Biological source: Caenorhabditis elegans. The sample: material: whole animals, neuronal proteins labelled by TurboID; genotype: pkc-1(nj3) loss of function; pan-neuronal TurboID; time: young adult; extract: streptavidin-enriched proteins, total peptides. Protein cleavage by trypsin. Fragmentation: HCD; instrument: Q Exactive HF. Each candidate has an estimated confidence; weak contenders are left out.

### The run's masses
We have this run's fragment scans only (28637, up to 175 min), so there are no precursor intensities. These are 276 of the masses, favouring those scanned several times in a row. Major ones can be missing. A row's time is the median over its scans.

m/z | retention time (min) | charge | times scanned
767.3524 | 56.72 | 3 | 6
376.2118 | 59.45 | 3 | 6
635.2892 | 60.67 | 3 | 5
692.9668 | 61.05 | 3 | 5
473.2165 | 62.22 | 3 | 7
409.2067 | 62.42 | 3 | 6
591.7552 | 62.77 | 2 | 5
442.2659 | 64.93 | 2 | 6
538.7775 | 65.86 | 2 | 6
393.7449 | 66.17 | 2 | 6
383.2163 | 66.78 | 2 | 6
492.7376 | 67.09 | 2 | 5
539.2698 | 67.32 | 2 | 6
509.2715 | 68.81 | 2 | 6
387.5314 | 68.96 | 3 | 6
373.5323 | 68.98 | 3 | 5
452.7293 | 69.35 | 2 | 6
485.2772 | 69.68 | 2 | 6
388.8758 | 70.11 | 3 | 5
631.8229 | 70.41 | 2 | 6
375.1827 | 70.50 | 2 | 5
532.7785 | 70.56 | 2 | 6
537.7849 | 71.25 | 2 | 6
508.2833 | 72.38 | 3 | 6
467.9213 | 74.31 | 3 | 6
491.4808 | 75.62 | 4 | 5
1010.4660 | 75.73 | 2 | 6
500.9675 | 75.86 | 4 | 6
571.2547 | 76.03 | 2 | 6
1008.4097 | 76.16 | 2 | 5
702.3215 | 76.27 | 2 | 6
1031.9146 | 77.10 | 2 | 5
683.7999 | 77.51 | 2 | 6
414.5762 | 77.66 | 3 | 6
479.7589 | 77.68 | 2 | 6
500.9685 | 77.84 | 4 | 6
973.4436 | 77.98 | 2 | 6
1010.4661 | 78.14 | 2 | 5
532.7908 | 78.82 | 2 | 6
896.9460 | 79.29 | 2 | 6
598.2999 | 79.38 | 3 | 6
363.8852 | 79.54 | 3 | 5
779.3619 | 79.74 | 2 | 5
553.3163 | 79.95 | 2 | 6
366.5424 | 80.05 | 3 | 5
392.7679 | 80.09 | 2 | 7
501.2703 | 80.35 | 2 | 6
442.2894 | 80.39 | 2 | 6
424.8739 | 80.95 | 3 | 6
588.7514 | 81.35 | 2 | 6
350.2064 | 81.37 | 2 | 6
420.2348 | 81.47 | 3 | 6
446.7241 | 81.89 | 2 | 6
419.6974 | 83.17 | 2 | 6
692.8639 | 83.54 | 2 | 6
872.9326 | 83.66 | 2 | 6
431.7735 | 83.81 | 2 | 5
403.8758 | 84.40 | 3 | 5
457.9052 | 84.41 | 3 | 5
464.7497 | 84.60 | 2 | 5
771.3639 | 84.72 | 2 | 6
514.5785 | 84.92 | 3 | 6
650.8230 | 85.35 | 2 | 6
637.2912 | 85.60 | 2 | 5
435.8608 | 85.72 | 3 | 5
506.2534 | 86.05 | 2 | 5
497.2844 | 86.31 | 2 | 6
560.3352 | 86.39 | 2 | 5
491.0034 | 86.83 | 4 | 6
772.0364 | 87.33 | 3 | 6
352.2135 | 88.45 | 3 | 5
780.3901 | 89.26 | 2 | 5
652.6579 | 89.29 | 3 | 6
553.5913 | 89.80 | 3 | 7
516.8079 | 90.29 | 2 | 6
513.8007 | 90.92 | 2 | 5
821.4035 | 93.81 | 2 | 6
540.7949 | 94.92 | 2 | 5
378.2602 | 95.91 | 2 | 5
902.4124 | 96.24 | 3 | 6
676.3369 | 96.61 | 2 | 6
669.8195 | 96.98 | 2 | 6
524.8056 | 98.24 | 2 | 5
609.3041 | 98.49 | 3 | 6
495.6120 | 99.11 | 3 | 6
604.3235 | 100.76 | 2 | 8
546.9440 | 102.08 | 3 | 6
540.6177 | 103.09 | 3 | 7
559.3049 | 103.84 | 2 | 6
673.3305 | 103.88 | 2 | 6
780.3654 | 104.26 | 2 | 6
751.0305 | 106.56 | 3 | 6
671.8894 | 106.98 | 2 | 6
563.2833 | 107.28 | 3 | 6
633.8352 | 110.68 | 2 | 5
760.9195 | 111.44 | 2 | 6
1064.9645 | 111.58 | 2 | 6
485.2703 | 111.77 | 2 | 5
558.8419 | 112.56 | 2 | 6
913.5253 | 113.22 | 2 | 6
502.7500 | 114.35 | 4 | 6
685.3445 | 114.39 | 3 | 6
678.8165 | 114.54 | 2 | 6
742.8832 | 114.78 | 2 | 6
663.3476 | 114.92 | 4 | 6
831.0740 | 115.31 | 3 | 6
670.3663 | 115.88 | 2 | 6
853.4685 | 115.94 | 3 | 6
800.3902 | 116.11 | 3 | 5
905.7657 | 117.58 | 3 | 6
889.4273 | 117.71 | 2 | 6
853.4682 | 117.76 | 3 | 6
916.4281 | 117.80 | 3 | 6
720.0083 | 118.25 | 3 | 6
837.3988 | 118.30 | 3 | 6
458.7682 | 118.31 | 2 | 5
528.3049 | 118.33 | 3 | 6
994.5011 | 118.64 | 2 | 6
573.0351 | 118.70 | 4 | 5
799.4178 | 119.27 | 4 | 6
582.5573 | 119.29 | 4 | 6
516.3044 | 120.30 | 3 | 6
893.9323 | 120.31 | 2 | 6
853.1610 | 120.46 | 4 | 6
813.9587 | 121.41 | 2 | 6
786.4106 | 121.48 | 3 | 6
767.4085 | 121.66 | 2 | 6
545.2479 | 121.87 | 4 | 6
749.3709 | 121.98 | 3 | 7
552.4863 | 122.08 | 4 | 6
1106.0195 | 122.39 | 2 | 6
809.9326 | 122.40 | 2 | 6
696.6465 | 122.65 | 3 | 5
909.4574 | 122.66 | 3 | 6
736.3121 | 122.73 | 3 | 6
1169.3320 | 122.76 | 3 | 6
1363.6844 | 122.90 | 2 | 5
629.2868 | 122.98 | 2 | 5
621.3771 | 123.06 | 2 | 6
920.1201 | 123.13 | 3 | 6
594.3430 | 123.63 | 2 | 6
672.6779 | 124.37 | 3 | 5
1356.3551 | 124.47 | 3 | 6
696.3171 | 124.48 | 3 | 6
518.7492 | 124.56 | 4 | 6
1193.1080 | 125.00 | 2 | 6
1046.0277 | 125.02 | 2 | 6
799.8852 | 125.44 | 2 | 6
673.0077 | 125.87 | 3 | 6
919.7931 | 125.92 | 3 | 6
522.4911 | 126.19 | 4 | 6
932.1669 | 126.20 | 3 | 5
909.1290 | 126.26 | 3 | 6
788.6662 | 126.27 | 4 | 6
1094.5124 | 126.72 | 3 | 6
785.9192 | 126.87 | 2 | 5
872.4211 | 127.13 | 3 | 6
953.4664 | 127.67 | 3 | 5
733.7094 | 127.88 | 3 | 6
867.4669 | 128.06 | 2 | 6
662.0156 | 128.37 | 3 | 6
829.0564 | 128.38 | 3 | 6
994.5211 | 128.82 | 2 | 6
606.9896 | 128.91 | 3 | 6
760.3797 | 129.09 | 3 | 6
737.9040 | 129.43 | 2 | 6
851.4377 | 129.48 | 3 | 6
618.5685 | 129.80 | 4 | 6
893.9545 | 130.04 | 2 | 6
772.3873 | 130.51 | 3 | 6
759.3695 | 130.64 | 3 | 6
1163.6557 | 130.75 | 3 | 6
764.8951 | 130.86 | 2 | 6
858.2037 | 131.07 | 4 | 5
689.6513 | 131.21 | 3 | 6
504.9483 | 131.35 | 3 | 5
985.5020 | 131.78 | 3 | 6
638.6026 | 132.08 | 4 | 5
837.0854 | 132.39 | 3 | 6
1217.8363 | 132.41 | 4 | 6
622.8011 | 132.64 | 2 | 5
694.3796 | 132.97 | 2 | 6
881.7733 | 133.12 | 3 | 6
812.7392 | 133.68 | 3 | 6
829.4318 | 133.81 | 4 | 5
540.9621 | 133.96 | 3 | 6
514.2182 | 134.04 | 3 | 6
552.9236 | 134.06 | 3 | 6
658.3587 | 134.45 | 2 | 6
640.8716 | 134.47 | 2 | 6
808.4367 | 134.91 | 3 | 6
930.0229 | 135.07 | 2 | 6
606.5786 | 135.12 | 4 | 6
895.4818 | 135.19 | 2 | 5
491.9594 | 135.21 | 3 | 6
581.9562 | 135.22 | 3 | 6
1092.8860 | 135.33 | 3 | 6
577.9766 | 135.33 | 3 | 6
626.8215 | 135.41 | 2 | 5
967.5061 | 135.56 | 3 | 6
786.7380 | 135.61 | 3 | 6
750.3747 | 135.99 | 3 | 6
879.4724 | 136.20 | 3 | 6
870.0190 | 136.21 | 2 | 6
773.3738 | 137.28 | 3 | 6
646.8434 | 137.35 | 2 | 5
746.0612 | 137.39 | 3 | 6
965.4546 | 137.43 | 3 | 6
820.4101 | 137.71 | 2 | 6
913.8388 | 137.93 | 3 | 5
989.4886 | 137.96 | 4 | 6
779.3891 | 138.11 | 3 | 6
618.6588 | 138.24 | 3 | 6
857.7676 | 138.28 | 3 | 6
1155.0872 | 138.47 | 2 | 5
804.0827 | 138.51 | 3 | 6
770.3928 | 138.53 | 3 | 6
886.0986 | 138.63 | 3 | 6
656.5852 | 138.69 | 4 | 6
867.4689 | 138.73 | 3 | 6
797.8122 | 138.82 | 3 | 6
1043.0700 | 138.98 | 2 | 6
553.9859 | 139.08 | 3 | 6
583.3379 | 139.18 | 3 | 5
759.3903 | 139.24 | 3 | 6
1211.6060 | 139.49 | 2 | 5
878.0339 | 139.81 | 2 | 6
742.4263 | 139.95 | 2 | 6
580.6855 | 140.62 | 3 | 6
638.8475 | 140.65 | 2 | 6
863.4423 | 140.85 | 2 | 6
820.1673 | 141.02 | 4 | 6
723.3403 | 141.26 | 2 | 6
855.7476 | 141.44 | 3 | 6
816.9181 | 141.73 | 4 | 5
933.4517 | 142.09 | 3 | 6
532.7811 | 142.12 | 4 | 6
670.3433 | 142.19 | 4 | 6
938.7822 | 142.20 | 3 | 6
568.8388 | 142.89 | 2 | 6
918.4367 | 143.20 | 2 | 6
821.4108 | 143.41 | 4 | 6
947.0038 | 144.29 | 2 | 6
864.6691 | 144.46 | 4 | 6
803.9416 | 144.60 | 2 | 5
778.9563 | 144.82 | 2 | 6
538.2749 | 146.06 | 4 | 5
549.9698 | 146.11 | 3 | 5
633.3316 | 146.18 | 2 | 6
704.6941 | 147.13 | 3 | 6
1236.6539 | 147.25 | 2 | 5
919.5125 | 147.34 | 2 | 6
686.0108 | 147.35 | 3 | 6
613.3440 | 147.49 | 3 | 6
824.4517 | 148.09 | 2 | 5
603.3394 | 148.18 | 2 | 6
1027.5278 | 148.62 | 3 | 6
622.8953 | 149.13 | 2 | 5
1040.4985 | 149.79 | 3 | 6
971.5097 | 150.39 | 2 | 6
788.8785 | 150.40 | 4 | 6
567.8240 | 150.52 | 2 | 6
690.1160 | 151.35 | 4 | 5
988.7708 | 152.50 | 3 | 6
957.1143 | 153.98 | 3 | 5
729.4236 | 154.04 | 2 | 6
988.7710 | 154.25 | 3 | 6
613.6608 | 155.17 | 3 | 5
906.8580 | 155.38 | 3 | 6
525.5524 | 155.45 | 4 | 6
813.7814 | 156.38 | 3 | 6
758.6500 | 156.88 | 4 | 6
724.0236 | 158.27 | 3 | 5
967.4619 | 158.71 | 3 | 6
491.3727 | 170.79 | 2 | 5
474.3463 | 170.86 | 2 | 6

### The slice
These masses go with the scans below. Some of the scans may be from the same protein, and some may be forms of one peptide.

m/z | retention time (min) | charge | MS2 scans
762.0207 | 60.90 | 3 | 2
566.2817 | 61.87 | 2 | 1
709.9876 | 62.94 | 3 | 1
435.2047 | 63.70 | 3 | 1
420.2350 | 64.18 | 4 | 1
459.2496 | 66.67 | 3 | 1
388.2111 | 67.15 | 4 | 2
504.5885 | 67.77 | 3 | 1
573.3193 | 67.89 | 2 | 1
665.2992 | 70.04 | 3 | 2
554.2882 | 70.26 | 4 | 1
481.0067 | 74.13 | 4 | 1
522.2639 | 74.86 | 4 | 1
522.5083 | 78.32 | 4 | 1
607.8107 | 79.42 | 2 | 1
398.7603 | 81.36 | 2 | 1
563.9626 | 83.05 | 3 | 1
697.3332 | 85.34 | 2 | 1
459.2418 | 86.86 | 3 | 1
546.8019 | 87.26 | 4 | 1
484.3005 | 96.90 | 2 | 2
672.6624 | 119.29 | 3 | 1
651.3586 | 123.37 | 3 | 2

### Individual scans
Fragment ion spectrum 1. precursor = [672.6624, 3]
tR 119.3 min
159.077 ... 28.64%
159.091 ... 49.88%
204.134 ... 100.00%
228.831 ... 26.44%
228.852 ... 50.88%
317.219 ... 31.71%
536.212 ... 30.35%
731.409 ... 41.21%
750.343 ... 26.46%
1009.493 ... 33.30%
Match: SAPDGHELTVDYWEVIGK (high)
Peak labels: 159.077 is b2+ | 159.091 is imm. W | 204.134 is y2+ | 317.219 is y3+ | 536.212 is internal PDGHE | 731.409 is y6+ | 1009.493 is y8+

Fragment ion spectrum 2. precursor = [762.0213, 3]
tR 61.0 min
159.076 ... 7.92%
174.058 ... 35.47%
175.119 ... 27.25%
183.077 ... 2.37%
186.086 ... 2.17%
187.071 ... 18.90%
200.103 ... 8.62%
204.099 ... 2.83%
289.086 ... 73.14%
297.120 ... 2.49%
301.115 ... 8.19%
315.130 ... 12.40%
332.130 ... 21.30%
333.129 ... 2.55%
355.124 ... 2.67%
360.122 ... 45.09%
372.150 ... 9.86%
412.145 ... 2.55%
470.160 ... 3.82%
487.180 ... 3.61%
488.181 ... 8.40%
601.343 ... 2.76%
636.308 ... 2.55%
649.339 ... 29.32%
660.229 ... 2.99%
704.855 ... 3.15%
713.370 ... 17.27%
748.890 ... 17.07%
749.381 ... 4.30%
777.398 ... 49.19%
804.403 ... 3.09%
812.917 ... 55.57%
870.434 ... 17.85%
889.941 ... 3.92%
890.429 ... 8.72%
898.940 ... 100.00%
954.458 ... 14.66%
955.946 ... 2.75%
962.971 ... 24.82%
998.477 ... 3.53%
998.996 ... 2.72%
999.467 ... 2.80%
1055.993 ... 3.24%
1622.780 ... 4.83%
Match: (+42.01)-MDAQGDAGAQGGSQGGPRPSNKR (very high)
Peak labels: 159.076 is internal DA-CO | 174.058 is b1+ | 175.119 is y1+ | 186.086 is internal QG | 187.071 is internal DA | 200.103 is internal AQ | 289.086 is b2+ | 301.115 is internal QGD | 315.130 is internal DAQ | 332.130 is a3+ | 360.122 is b3+ | 372.150 is internal DAQG | 488.181 is b4+ | 601.343 is y5+ | 649.339 is y13++ | 660.229 is b6+ | 704.855 is y14-NH3++ | 713.370 is y14++ | 748.890 is y15++ | 777.398 is y16++ | 804.403 is y17-NH3++ | 812.917 is y17++ | 870.434 is y18++ | 889.941 is y19-H2O++ | 890.429 is y19-NH3++ | 898.940 is y19++ | 954.458 is y20-NH3++ | 962.971 is y20++ | 1055.993 is y22++

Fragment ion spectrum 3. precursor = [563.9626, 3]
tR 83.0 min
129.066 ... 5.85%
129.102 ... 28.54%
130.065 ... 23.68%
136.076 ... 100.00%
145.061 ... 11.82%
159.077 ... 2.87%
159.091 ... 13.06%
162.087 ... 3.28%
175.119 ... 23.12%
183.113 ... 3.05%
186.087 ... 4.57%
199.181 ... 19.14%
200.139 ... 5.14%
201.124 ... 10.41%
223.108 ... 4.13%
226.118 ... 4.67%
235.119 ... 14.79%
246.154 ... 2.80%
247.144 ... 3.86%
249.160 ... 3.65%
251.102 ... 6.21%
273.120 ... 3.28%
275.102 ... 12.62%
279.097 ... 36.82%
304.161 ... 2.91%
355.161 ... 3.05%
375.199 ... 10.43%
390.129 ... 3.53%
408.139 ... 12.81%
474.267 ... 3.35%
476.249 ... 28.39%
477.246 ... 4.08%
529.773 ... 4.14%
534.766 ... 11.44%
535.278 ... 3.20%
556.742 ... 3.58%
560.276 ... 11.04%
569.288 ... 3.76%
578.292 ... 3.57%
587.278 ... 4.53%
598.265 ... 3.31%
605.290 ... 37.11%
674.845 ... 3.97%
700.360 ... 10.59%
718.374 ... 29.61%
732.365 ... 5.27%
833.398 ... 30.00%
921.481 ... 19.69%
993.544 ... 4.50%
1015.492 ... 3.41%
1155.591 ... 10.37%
Match: KYGSVPHGGYGLGLER (high)
Peak labels: 136.076 is imm. Y | 175.119 is y1+ | 304.161 is y2+ | 474.267 is y4+ | 529.773 is y10++ | 569.288 is y11-H2O++ | 921.481 is y9+ | 1155.591 is y11+

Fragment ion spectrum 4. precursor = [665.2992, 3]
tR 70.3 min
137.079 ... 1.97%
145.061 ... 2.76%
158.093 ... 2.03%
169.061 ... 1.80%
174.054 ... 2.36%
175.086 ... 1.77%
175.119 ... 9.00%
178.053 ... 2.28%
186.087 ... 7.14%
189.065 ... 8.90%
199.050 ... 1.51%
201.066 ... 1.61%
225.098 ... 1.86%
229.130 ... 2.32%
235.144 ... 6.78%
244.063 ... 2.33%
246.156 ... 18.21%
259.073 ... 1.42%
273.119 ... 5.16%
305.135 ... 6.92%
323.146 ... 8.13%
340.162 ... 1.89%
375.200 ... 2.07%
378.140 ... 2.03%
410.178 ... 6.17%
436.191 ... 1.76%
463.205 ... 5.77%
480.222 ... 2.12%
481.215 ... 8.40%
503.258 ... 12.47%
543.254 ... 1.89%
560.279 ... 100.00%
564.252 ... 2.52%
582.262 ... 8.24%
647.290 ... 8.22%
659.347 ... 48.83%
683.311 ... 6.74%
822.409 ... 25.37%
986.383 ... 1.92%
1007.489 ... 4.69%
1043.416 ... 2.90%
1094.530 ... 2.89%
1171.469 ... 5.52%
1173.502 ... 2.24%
Match: no confident match

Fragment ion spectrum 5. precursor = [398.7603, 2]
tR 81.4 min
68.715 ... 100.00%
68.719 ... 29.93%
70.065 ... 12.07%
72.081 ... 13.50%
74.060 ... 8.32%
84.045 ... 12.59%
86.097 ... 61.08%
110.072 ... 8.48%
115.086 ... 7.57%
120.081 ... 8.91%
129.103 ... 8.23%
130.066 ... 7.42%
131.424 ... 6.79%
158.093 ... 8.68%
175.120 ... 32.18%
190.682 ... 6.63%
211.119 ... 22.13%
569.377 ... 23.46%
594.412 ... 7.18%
Match: unidentified

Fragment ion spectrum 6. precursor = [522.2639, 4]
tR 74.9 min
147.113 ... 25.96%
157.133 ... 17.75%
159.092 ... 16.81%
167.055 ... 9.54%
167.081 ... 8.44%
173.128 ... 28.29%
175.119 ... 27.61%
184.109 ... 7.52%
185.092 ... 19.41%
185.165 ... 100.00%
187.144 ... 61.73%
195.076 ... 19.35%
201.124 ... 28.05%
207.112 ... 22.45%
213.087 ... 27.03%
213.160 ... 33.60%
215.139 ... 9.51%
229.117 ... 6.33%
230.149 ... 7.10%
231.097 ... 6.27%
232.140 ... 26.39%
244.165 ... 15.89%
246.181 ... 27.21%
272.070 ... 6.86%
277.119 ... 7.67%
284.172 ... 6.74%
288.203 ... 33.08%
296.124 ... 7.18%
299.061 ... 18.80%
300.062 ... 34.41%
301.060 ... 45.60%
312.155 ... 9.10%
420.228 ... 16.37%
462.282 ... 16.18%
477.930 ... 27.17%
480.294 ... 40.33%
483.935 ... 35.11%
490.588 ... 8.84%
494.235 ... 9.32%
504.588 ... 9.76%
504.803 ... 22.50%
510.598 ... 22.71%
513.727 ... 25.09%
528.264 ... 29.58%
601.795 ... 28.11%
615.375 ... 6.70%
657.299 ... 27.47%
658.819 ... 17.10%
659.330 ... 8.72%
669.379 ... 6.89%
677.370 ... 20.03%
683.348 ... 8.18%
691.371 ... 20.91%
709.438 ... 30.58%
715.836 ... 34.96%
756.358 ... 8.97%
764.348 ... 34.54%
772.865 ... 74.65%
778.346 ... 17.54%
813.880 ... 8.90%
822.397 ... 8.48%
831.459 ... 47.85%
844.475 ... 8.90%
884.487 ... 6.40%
Match: LVETVNNNFSERHEEIR (very high)
Peak labels: 175.119 is y1+ | 185.165 is a2+ | 213.160 is b2+ | 288.203 is y2+ | 420.228 is y6++ | 528.264 is y8++ | 601.795 is y9++ | 658.819 is y10++ | 683.348 is y5+ | 715.836 is y11++ | 764.348 is y12-NH3++ | 772.865 is y12++ | 813.880 is y13-NH3++ | 822.397 is y13++

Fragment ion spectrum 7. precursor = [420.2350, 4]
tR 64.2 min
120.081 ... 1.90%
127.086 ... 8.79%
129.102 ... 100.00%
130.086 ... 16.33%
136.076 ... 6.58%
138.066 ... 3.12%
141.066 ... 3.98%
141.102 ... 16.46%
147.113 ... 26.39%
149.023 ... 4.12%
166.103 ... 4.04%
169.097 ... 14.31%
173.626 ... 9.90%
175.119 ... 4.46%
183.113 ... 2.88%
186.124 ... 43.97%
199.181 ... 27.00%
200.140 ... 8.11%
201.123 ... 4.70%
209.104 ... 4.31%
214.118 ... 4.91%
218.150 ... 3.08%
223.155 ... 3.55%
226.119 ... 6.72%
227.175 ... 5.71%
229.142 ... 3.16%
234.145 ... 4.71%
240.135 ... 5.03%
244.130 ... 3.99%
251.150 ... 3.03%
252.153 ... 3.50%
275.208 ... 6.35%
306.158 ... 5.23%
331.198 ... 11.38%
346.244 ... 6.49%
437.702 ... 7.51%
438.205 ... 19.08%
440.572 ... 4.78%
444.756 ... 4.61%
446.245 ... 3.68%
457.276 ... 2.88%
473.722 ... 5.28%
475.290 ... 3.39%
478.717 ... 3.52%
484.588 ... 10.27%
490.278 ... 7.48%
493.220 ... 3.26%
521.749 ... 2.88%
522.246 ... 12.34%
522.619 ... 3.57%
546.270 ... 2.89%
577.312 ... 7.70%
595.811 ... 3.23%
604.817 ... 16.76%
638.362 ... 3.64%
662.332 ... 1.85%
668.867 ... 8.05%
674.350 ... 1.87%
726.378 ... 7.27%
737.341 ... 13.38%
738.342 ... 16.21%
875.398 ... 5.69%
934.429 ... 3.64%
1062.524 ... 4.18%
Match: LLDKYRPESTEAKK (very high)
Peak labels: 129.102 is y1-H2O+ | 130.086 is y1-NH3+ | 136.076 is imm. Y | 147.113 is y1+ | 173.626 is y3++ | 199.181 is a2+ | 227.175 is b2+ | 229.142 is y4-H2O++ | 275.208 is y2+ | 346.244 is y3+ | 446.245 is y11+++ | 457.276 is y4-H2O+ | 475.290 is y4+ | 484.588 is y12+++ | 546.270 is internal YRPE | 595.811 is y10-H2O++ | 604.817 is y10++ | 668.867 is y11++ | 726.378 is y12++

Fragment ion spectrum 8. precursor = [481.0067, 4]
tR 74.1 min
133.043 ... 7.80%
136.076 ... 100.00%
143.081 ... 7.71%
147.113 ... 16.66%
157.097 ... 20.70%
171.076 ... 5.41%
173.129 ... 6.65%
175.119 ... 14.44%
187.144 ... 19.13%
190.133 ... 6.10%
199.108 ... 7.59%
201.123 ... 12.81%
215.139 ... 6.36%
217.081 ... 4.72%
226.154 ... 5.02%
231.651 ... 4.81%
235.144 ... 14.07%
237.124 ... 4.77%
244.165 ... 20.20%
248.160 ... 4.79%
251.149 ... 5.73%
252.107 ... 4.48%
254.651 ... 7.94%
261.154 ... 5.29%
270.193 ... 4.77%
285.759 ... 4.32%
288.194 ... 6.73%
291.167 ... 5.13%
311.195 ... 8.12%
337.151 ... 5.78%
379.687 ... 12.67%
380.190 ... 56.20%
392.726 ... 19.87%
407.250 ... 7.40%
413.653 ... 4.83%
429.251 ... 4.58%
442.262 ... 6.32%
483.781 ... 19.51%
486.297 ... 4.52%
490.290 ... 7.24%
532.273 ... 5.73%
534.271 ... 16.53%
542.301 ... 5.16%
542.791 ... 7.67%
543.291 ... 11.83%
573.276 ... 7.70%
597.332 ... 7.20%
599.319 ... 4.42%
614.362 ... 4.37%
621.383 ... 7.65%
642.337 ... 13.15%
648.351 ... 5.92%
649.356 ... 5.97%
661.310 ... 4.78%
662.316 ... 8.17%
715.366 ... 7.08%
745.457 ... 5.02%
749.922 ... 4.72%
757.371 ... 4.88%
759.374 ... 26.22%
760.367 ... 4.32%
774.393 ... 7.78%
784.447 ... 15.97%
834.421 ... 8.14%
Match: RLHTLYVTYC(+57.02)QNKPK (very high)
Peak labels: 133.043 is imm. C(cam) | 136.076 is imm. Y | 147.113 is y1+ | 173.129 is internal VT-CO | 187.144 is internal TL-CO | 201.123 is internal VT | 215.139 is internal TL | 226.154 is y2-H2O+ | 235.144 is y4-NH3++ | 244.165 is y2+ | 251.149 is internal LH | 254.651 is b4++ | 270.193 is b2+ | 311.195 is b5++ | 392.726 is b6++ | 407.250 is b3+ | 442.262 is b7++ | 483.781 is b8-H2O++ | 490.290 is b4-H2O+ | 597.332 is y5-NH3+ | 614.362 is y5+ | 621.383 is b5+ | 757.371 is y6-NH3+ | 774.393 is y6+ | 784.447 is b6+

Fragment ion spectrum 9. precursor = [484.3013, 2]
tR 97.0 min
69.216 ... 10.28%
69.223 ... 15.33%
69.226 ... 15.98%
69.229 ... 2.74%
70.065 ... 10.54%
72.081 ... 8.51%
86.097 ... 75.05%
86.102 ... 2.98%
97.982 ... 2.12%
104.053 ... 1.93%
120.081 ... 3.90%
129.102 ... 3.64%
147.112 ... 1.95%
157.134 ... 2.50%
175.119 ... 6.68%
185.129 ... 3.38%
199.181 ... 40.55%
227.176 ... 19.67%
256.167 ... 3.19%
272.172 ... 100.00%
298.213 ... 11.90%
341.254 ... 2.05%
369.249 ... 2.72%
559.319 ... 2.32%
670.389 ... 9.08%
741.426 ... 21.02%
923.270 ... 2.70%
Match: LLAALVDPR (very high)
Peak labels: 70.065 is imm. P | 72.081 is imm. V | 86.097 is imm. L/I | 157.134 is internal LA-CO | 175.119 is y1+ | 185.129 is internal LA | 199.181 is a2+ | 227.176 is b2+ | 256.167 is internal LAA | 272.172 is y2+ | 298.213 is b3+ | 341.254 is a4+ | 369.249 is b4+ | 670.389 is y6+ | 741.426 is y7+

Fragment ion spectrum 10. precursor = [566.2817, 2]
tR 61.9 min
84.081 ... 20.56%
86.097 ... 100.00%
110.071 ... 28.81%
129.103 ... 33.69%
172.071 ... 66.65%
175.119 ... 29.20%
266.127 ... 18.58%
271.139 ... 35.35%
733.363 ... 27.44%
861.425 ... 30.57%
Match: NGVQTTPC(+57.02)VR (high)
Peak labels: 172.071 is b2+ | 175.119 is y1+ | 271.139 is b3+ | 733.363 is y6+ | 861.425 is y7+

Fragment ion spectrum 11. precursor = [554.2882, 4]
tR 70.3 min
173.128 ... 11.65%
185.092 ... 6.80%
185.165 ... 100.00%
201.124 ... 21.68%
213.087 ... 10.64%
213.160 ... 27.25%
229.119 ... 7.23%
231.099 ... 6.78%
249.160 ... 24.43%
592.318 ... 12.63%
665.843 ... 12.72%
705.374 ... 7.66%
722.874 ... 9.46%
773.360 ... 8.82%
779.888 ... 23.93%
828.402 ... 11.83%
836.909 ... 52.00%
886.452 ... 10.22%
Relative to scan 6, this peptide measures about 128.10 Da heavier. Shared peaks include scan 6's b2+. Moved by the same mass, divided by the ion's charge: scan 6's y8++ to 592.318 (y9++ here), y9++ to 665.843 (y10++ here), y10++ to 722.874 (y11++ here), y11++ to 779.888 (y12++ here), y12++ to 836.909 (y13++ here).
Match: LVETVNNNFSERHEEIRK (high)
Peak labels: 173.128 is internal TV-CO | 185.165 is a2+ | 201.124 is internal TV | 213.087 is internal ET-H2O | 213.160 is b2+ | 229.119 is internal VE | 231.099 is internal ET | 592.318 is y9++ | 665.843 is y10++ | 722.874 is y11++ | 779.888 is y12++ | 828.402 is y13-NH3++ | 836.909 is y13++ | 886.452 is y14++

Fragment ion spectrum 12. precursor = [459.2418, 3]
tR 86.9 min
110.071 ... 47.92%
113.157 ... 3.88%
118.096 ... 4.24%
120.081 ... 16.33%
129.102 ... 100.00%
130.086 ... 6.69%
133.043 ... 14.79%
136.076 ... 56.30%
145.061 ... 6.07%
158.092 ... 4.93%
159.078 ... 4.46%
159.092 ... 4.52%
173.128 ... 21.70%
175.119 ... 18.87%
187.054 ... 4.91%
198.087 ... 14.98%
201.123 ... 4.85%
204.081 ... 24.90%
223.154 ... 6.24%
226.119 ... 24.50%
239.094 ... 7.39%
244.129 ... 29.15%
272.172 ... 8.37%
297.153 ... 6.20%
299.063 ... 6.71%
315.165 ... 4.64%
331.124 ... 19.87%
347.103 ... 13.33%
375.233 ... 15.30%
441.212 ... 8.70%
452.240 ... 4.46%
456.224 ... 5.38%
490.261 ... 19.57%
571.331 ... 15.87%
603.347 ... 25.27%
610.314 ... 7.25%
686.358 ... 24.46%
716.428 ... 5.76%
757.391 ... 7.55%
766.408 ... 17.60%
Match: KC(+57.02)LAHYLDLSR (very high)
Peak labels: 110.071 is imm. H | 133.043 is imm. C(cam) | 136.076 is imm. Y | 158.092 is y1-NH3+ | 175.119 is y1+ | 375.233 is y3+ | 452.240 is y7++ | 456.224 is b4-NH3+ | 490.261 is y4+ | 603.347 is y5+ | 610.314 is b5+ | 766.408 is y6+

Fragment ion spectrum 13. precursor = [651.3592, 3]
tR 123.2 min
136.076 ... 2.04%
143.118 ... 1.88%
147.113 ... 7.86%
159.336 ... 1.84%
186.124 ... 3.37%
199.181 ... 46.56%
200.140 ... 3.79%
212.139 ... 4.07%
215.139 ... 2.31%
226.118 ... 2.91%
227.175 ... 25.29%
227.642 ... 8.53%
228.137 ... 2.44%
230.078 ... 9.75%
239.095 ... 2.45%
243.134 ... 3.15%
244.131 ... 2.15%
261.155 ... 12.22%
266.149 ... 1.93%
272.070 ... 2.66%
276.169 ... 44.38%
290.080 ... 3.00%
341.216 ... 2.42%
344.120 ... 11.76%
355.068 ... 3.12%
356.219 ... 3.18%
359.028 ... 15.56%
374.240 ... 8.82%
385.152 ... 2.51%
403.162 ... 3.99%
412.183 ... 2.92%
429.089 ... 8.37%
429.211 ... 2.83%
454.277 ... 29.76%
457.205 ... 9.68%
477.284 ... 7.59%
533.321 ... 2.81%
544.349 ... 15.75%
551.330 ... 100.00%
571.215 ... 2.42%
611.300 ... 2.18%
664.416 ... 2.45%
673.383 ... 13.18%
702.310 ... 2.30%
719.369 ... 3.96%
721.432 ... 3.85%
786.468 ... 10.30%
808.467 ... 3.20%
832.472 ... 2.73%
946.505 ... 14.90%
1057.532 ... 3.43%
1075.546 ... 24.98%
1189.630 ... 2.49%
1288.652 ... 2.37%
Match: unidentified

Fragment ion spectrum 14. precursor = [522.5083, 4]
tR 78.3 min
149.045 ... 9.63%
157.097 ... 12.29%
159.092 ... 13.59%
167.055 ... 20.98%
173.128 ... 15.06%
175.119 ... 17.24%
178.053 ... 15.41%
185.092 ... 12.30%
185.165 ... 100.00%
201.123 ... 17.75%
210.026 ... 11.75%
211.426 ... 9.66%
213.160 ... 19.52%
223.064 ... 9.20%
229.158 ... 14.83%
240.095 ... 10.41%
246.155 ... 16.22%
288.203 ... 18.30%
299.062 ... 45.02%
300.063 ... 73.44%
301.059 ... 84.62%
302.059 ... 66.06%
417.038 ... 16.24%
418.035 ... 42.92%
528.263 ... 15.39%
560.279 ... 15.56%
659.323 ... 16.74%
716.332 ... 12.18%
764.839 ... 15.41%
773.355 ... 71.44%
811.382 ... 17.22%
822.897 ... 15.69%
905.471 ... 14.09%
Against scan 6, the neutral mass is about 0.98 Da heavier. Recurring here: scan 6's b2+, y1+, y2+ and y8++. Shifted by that mass, divided by the ion's charge: that scan's y11++ to 716.332, y12++ to 773.355, y13++ to 822.897.
Match: LVETVNNN(+0.98)FSERHEEIR (moderate) or LVETVNN(+0.98)NFSERHEEIR (very low)
Peak labels (first sequence): 175.119 is y1+ | 185.165 is a2+ | 213.160 is b2+ | 288.203 is y2+ | 528.263 is y8++ | 716.332 is y11++ | 764.839 is y12-NH3++ | 773.355 is y12++ | 822.897 is y13++

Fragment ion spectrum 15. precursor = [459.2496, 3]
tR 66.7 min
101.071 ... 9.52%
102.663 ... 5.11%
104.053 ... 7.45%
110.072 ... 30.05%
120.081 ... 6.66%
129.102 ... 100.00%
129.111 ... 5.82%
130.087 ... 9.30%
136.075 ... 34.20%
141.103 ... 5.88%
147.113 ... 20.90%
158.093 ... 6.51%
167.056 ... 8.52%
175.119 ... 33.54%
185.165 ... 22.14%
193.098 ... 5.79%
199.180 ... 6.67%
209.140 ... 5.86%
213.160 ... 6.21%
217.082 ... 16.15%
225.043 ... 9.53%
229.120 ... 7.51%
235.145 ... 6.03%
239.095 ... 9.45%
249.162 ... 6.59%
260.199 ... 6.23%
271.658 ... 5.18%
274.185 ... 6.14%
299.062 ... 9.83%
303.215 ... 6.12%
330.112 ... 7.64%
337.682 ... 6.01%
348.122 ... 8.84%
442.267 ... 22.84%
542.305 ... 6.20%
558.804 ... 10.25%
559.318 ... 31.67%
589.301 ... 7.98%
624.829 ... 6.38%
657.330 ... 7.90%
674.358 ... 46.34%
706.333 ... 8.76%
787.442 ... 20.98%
Match: KMSELLDQQKR (very high)
Peak labels: 101.071 is imm. Q | 104.053 is imm. M | 158.093 is y1-NH3+ | 175.119 is y1+ | 271.658 is y4-NH3++ | 303.215 is y2+ | 330.112 is internal MSE-H2O | 337.682 is y5++ | 348.122 is internal MSE | 542.305 is y4-NH3+ | 558.804 is y9++ | 589.301 is b5+ | 657.330 is y5-NH3+ | 674.358 is y5+ | 787.442 is y6+

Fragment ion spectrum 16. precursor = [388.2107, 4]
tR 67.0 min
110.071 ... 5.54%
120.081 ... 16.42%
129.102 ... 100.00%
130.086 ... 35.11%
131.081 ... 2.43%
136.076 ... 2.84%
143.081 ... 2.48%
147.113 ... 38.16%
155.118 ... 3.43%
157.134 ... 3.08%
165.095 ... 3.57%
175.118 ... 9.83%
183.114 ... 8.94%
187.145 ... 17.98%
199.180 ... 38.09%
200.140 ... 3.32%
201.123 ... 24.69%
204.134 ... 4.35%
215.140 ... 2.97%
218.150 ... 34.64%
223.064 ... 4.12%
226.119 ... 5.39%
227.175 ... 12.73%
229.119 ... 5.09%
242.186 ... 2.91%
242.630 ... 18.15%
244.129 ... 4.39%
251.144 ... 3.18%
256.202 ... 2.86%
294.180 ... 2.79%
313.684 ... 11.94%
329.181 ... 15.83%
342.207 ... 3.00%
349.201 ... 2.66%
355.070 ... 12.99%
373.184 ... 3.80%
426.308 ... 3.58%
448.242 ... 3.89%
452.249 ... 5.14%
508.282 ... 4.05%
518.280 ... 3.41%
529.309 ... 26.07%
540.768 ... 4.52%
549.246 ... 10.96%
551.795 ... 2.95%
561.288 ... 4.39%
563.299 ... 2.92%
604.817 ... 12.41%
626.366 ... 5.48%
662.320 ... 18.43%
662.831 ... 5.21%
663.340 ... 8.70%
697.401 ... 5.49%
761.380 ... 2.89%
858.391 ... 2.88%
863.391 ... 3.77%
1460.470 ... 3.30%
Relative to scan 7, this peptide measures about 128.10 Da lighter. The peaks in common include scan 7's b2+ and y1+. Moved by the same mass, divided by the ion's charge: that scan's y3+ to 218.150 (y2+ here), y10++ to 540.768 (y9++ here), y11++ to 604.817 (y10++ here).
Match: LLDKYRPESTEAK (very high)
Peak labels: 129.102 is y1-H2O+ | 130.086 is y1-NH3+ | 136.076 is imm. Y | 147.113 is y1+ | 165.095 is y3-H2O++ | 199.180 is a2+ | 200.140 is y2-H2O+ | 201.123 is y2-NH3+ | 218.150 is y2+ | 227.175 is b2+ | 229.119 is internal LD | 244.129 is internal DK | 329.181 is y3-H2O+ | 342.207 is b3+ | 448.242 is y4+ | 508.282 is b8++ | 540.768 is y9++ | 551.795 is b9++ | 604.817 is y10++

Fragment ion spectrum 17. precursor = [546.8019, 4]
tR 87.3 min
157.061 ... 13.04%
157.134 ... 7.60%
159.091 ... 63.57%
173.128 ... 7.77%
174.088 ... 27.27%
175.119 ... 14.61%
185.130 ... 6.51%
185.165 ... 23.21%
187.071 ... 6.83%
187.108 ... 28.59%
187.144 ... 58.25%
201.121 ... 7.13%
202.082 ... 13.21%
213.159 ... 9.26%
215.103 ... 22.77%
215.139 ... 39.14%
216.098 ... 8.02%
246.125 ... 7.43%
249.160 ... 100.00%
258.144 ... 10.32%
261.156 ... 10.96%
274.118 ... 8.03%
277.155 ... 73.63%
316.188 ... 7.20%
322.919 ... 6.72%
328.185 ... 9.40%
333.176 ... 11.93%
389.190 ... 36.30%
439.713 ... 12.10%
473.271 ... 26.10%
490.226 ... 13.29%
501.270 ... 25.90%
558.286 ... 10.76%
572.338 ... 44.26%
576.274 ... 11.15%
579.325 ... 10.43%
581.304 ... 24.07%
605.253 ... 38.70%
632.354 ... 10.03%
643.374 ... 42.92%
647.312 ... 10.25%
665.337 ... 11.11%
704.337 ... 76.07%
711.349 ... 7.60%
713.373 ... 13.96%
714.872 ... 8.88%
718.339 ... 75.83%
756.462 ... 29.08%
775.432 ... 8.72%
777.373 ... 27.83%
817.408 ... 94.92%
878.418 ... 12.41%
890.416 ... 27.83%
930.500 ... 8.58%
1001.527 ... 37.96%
Match: KTTAAVALVDVNPEDKSALNK (high)
Peak labels: 258.144 is y5-NH3++ | 261.156 is y2+ | 328.185 is internal LVD | 473.271 is b5+ | 501.270 is y9++ | 558.286 is y10++ | 572.338 is b6+ | 632.354 is b13-NH3++ | 643.374 is b7+ | 665.337 is y12++ | 714.872 is y13++ | 756.462 is b8+ | 775.432 is y7+ | 1001.527 is y9+
Likely co-fragmented peptide: NSWGAGWGEK, charge 2, m/z 546.25; its peaks: 202.082 is b2+ | 333.176 is y3+ | 576.274 is y5+ | 647.312 is y6+ | 704.337 is y7+ | 890.416 is y8+

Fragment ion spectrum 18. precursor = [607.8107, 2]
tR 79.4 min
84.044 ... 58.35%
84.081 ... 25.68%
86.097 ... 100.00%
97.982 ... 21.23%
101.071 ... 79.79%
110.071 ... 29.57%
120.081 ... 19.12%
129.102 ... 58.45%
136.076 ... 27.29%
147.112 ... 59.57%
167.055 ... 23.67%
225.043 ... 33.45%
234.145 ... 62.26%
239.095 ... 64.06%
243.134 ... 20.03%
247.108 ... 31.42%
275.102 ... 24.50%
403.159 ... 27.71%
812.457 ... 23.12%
Match: (-17.03)-QYQSAAHLVSK (high)
Peak labels: 84.044 is a1+ | 84.081 is imm. K-NH3 | 86.097 is imm. L/I | 101.071 is imm. Q | 110.071 is imm. H | 129.102 is y1-H2O+ | 136.076 is imm. Y | 147.112 is y1+ | 234.145 is y2+ | 247.108 is a2+ | 275.102 is b2+ | 403.159 is b3+ | 812.457 is y8+

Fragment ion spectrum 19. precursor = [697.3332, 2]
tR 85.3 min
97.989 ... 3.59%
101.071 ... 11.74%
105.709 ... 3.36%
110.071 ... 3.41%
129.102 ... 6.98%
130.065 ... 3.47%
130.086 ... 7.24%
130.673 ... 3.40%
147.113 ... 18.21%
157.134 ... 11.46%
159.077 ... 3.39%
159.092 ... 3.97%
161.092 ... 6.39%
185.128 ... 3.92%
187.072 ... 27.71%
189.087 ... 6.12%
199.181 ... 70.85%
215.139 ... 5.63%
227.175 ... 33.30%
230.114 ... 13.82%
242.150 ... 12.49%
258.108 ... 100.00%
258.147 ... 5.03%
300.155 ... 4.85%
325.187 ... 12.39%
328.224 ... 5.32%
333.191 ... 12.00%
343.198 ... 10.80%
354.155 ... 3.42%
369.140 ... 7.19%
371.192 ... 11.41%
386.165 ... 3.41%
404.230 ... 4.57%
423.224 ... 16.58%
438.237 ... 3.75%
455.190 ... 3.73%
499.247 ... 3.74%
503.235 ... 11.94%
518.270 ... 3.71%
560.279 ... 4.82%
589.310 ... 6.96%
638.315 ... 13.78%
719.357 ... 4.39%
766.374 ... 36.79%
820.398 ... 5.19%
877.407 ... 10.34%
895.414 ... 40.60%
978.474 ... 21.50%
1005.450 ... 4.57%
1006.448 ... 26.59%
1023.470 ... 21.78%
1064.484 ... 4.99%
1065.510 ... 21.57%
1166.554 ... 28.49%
Match: ADALQEGASQFEK (very high)
Peak labels: 101.071 is imm. Q | 129.102 is y1-H2O+ | 130.086 is y1-NH3+ | 147.113 is y1+ | 157.134 is internal AL-CO | 159.077 is a2+ | 185.128 is internal AL | 187.072 is b2+ | 230.114 is a3+ | 242.150 is internal LQ | 258.108 is b3+ | 258.147 is y2-H2O+ | 300.155 is internal DAL | 343.198 is a4+ | 371.192 is b4+ | 386.165 is internal QEGA | 423.224 is y3+ | 499.247 is b5+ | 503.235 is y9-H2O++ | 638.315 is y5+ | 766.374 is y7+ | 877.407 is y8-H2O+ | 895.414 is y8+ | 1006.448 is y9-NH3+ | 1023.470 is y9+

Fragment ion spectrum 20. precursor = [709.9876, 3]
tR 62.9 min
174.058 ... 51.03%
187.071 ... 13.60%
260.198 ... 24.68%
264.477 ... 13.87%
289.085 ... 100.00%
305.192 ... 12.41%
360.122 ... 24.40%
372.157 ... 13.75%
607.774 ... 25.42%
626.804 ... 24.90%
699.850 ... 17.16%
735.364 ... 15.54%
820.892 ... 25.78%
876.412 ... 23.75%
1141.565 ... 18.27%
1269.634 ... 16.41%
Compared with scan 2, this peptide measures about 156.10 Da lighter. The peaks in common include that scan's b1+, b2+ and b3+. Shifted by that mass, divided by the ion's charge: scan 2's y19++ to 820.892 (y18++ here).
Match: (+42.01)-MDAQGDAGAQGGSQGGPRPSNK (high)
Peak labels: 174.058 is b1+ | 187.071 is internal DA | 289.085 is b2+ | 360.122 is b3+ | 626.804 is y13-NH3++ | 820.892 is y18++ | 876.412 is y19-NH3++ | 1141.565 is y12+ | 1269.634 is y13+

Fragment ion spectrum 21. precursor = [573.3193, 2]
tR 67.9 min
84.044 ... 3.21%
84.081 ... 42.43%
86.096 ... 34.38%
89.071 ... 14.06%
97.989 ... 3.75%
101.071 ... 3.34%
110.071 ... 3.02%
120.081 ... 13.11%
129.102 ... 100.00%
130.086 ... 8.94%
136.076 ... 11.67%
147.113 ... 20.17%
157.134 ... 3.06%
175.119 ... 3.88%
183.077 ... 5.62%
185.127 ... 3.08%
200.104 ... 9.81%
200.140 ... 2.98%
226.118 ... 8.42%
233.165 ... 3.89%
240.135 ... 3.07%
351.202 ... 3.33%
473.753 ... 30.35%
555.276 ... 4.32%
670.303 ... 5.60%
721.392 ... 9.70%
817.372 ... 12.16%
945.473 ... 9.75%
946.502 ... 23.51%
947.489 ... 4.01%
Match: KAPQEGAIGFK (high)
Peak labels: 84.044 is imm. E-H2O | 84.081 is imm. K-NH3 | 86.096 is imm. L/I | 101.071 is imm. Q | 120.081 is imm. F | 129.102 is y1-H2O+ | 130.086 is y1-NH3+ | 147.113 is y1+ | 200.140 is b2+ | 351.202 is y3+ | 473.753 is y9++ | 721.392 is y7+ | 946.502 is y9+

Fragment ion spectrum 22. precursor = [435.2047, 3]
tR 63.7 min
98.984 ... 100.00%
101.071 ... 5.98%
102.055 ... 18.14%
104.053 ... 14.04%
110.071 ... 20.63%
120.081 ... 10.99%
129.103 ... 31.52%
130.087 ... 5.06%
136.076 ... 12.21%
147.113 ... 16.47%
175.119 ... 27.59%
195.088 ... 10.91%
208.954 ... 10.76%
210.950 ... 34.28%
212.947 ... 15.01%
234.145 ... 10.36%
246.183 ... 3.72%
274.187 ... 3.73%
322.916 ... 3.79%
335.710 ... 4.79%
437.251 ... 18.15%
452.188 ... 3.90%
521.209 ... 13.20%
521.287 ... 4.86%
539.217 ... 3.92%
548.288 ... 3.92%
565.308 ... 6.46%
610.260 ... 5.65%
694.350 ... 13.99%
Match: HGAGESAEQYVR (very high)
Peak labels: 101.071 is imm. Q | 102.055 is imm. E | 110.071 is imm. H | 136.076 is imm. Y | 175.119 is y1+ | 195.088 is b2+ | 274.187 is y2+ | 437.251 is y3+ | 452.188 is b5+ | 521.209 is b6-H2O+ | 539.217 is b6+ | 548.288 is y4-NH3+ | 565.308 is y4+ | 610.260 is b7+ | 694.350 is y5+

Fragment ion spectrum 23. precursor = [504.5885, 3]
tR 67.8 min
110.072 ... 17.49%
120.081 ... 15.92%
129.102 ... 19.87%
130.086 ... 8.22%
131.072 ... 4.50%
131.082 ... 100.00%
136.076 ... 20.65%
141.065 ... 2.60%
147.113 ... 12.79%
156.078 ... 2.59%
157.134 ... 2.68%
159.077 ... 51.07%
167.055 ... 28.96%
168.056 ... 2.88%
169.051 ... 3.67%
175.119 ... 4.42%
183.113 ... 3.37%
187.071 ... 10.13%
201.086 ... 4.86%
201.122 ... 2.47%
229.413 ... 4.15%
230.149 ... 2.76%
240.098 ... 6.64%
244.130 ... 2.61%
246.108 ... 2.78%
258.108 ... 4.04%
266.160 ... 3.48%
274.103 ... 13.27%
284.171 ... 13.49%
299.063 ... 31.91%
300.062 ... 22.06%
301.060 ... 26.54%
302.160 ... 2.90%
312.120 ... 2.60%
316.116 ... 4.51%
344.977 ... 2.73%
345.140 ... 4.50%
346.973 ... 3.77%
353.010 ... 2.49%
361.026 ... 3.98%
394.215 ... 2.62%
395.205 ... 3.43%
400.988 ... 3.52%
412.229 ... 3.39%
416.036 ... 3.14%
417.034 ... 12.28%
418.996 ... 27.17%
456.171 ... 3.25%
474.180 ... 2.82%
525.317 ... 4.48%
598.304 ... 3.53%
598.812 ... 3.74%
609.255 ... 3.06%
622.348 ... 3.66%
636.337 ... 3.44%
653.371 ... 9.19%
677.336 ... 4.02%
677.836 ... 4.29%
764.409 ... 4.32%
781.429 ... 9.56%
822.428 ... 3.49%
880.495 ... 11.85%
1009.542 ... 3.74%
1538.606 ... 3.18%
Match: SASADAEVQQLQHK (very high)
Peak labels: 110.072 is imm. H | 129.102 is y1-H2O+ | 130.086 is y1-NH3+ | 131.082 is a2+ | 141.065 is b2-H2O+ | 147.113 is y1+ | 159.077 is b2+ | 187.071 is internal AD | 201.086 is internal AE | 246.108 is b3+ | 258.108 is internal ADA | 266.160 is y2-H2O+ | 274.103 is internal SAD | 284.171 is y2+ | 345.140 is internal ASAD | 395.205 is y3-NH3+ | 412.229 is y3+ | 525.317 is y4+ | 598.304 is y10++ | 636.337 is y5-NH3+ | 653.371 is y5+ | 677.336 is y12++ | 677.836 is y12++ 13C | 764.409 is y6-NH3+ | 781.429 is y6+ | 880.495 is y7+ | 1009.542 is y8+

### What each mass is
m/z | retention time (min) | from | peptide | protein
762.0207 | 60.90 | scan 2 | (+42.01)-MDAQGDAGAQGGSQGGPRPSNKR | snb-1
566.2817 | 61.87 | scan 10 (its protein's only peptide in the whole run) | NGVQTTPC(+57.02)VR | srdh-1 (rests on one peptide)
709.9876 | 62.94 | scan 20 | (+42.01)-MDAQGDAGAQGGSQGGPRPSNK | snb-1
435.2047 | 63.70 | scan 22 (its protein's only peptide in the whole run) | HGAGESAEQYVR | dpy-5 (rests on one peptide)
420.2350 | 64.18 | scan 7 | LLDKYRPESTEAKK | rpl-7A
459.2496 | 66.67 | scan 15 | KMSELLDQQKR | unc-73
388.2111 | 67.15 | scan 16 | LLDKYRPESTEAK | rpl-7A
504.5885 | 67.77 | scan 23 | SASADAEVQQLQHK | chd-7
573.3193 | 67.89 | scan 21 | KAPQEGAIGFK | rpn-3
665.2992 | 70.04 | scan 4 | unknown | -
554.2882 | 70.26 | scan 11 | LVETVNNNFSERHEEIRK | rpl-7A
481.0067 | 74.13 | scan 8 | RLHTLYVTYC(+57.02)QNKPK | unc-73
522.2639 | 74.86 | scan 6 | LVETVNNNFSERHEEIR | rpl-7A
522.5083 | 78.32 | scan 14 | LVETVNNN(+0.98)FSERHEEIR (site uncertain) | rpl-7A
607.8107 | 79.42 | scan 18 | (-17.03)-QYQSAAHLVSK | rpn-3
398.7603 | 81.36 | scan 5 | unknown | -
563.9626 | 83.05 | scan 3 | KYGSVPHGGYGLGLER | nars-1
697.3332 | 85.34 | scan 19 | ADALQEGASQFEK | snb-1
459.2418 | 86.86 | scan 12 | KC(+57.02)LAHYLDLSR | rpn-3
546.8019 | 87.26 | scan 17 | KTTAAVALVDVNPEDKSALNK | rpl-7A
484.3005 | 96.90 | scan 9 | LLAALVDPR | unc-73
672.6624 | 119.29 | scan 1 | SAPDGHELTVDYWEVIGK | nars-1
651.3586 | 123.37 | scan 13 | unknown | -

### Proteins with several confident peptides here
- Scans 1 and 3: 2 peptides of Asparagine--tRNA ligase, cytoplasmic (nars-1, Q19722). These scans cover residues 189-206 and 504-519 of its 545 residues.
- Scans 2, 19 and 20: 3 peptides of Synaptobrevin-1 (snb-1, O02495). These scans cover residues 1-23 and 59-71 of its 109 residues.
- Scans 6, 7, 11, 14, 16 and 17: 5 peptides of Large ribosomal subunit protein eL8 (rpl-7A, Q966C6). These scans cover residues 99-112 and 198-236 of its 265 residues.
- Scans 8, 9 and 15: 3 peptides of Triple functional domain protein (unc-73, H2KYM4). These scans cover residues 329-343 and 542-561 of its 923 residues.
- Scans 12, 18 and 21: 3 peptides of 26S proteasome non-ATPase regulatory subunit 3 (rpn-3, Q04908). These scans cover residues 231-241, 283-293 and 323-333 of its 504 residues.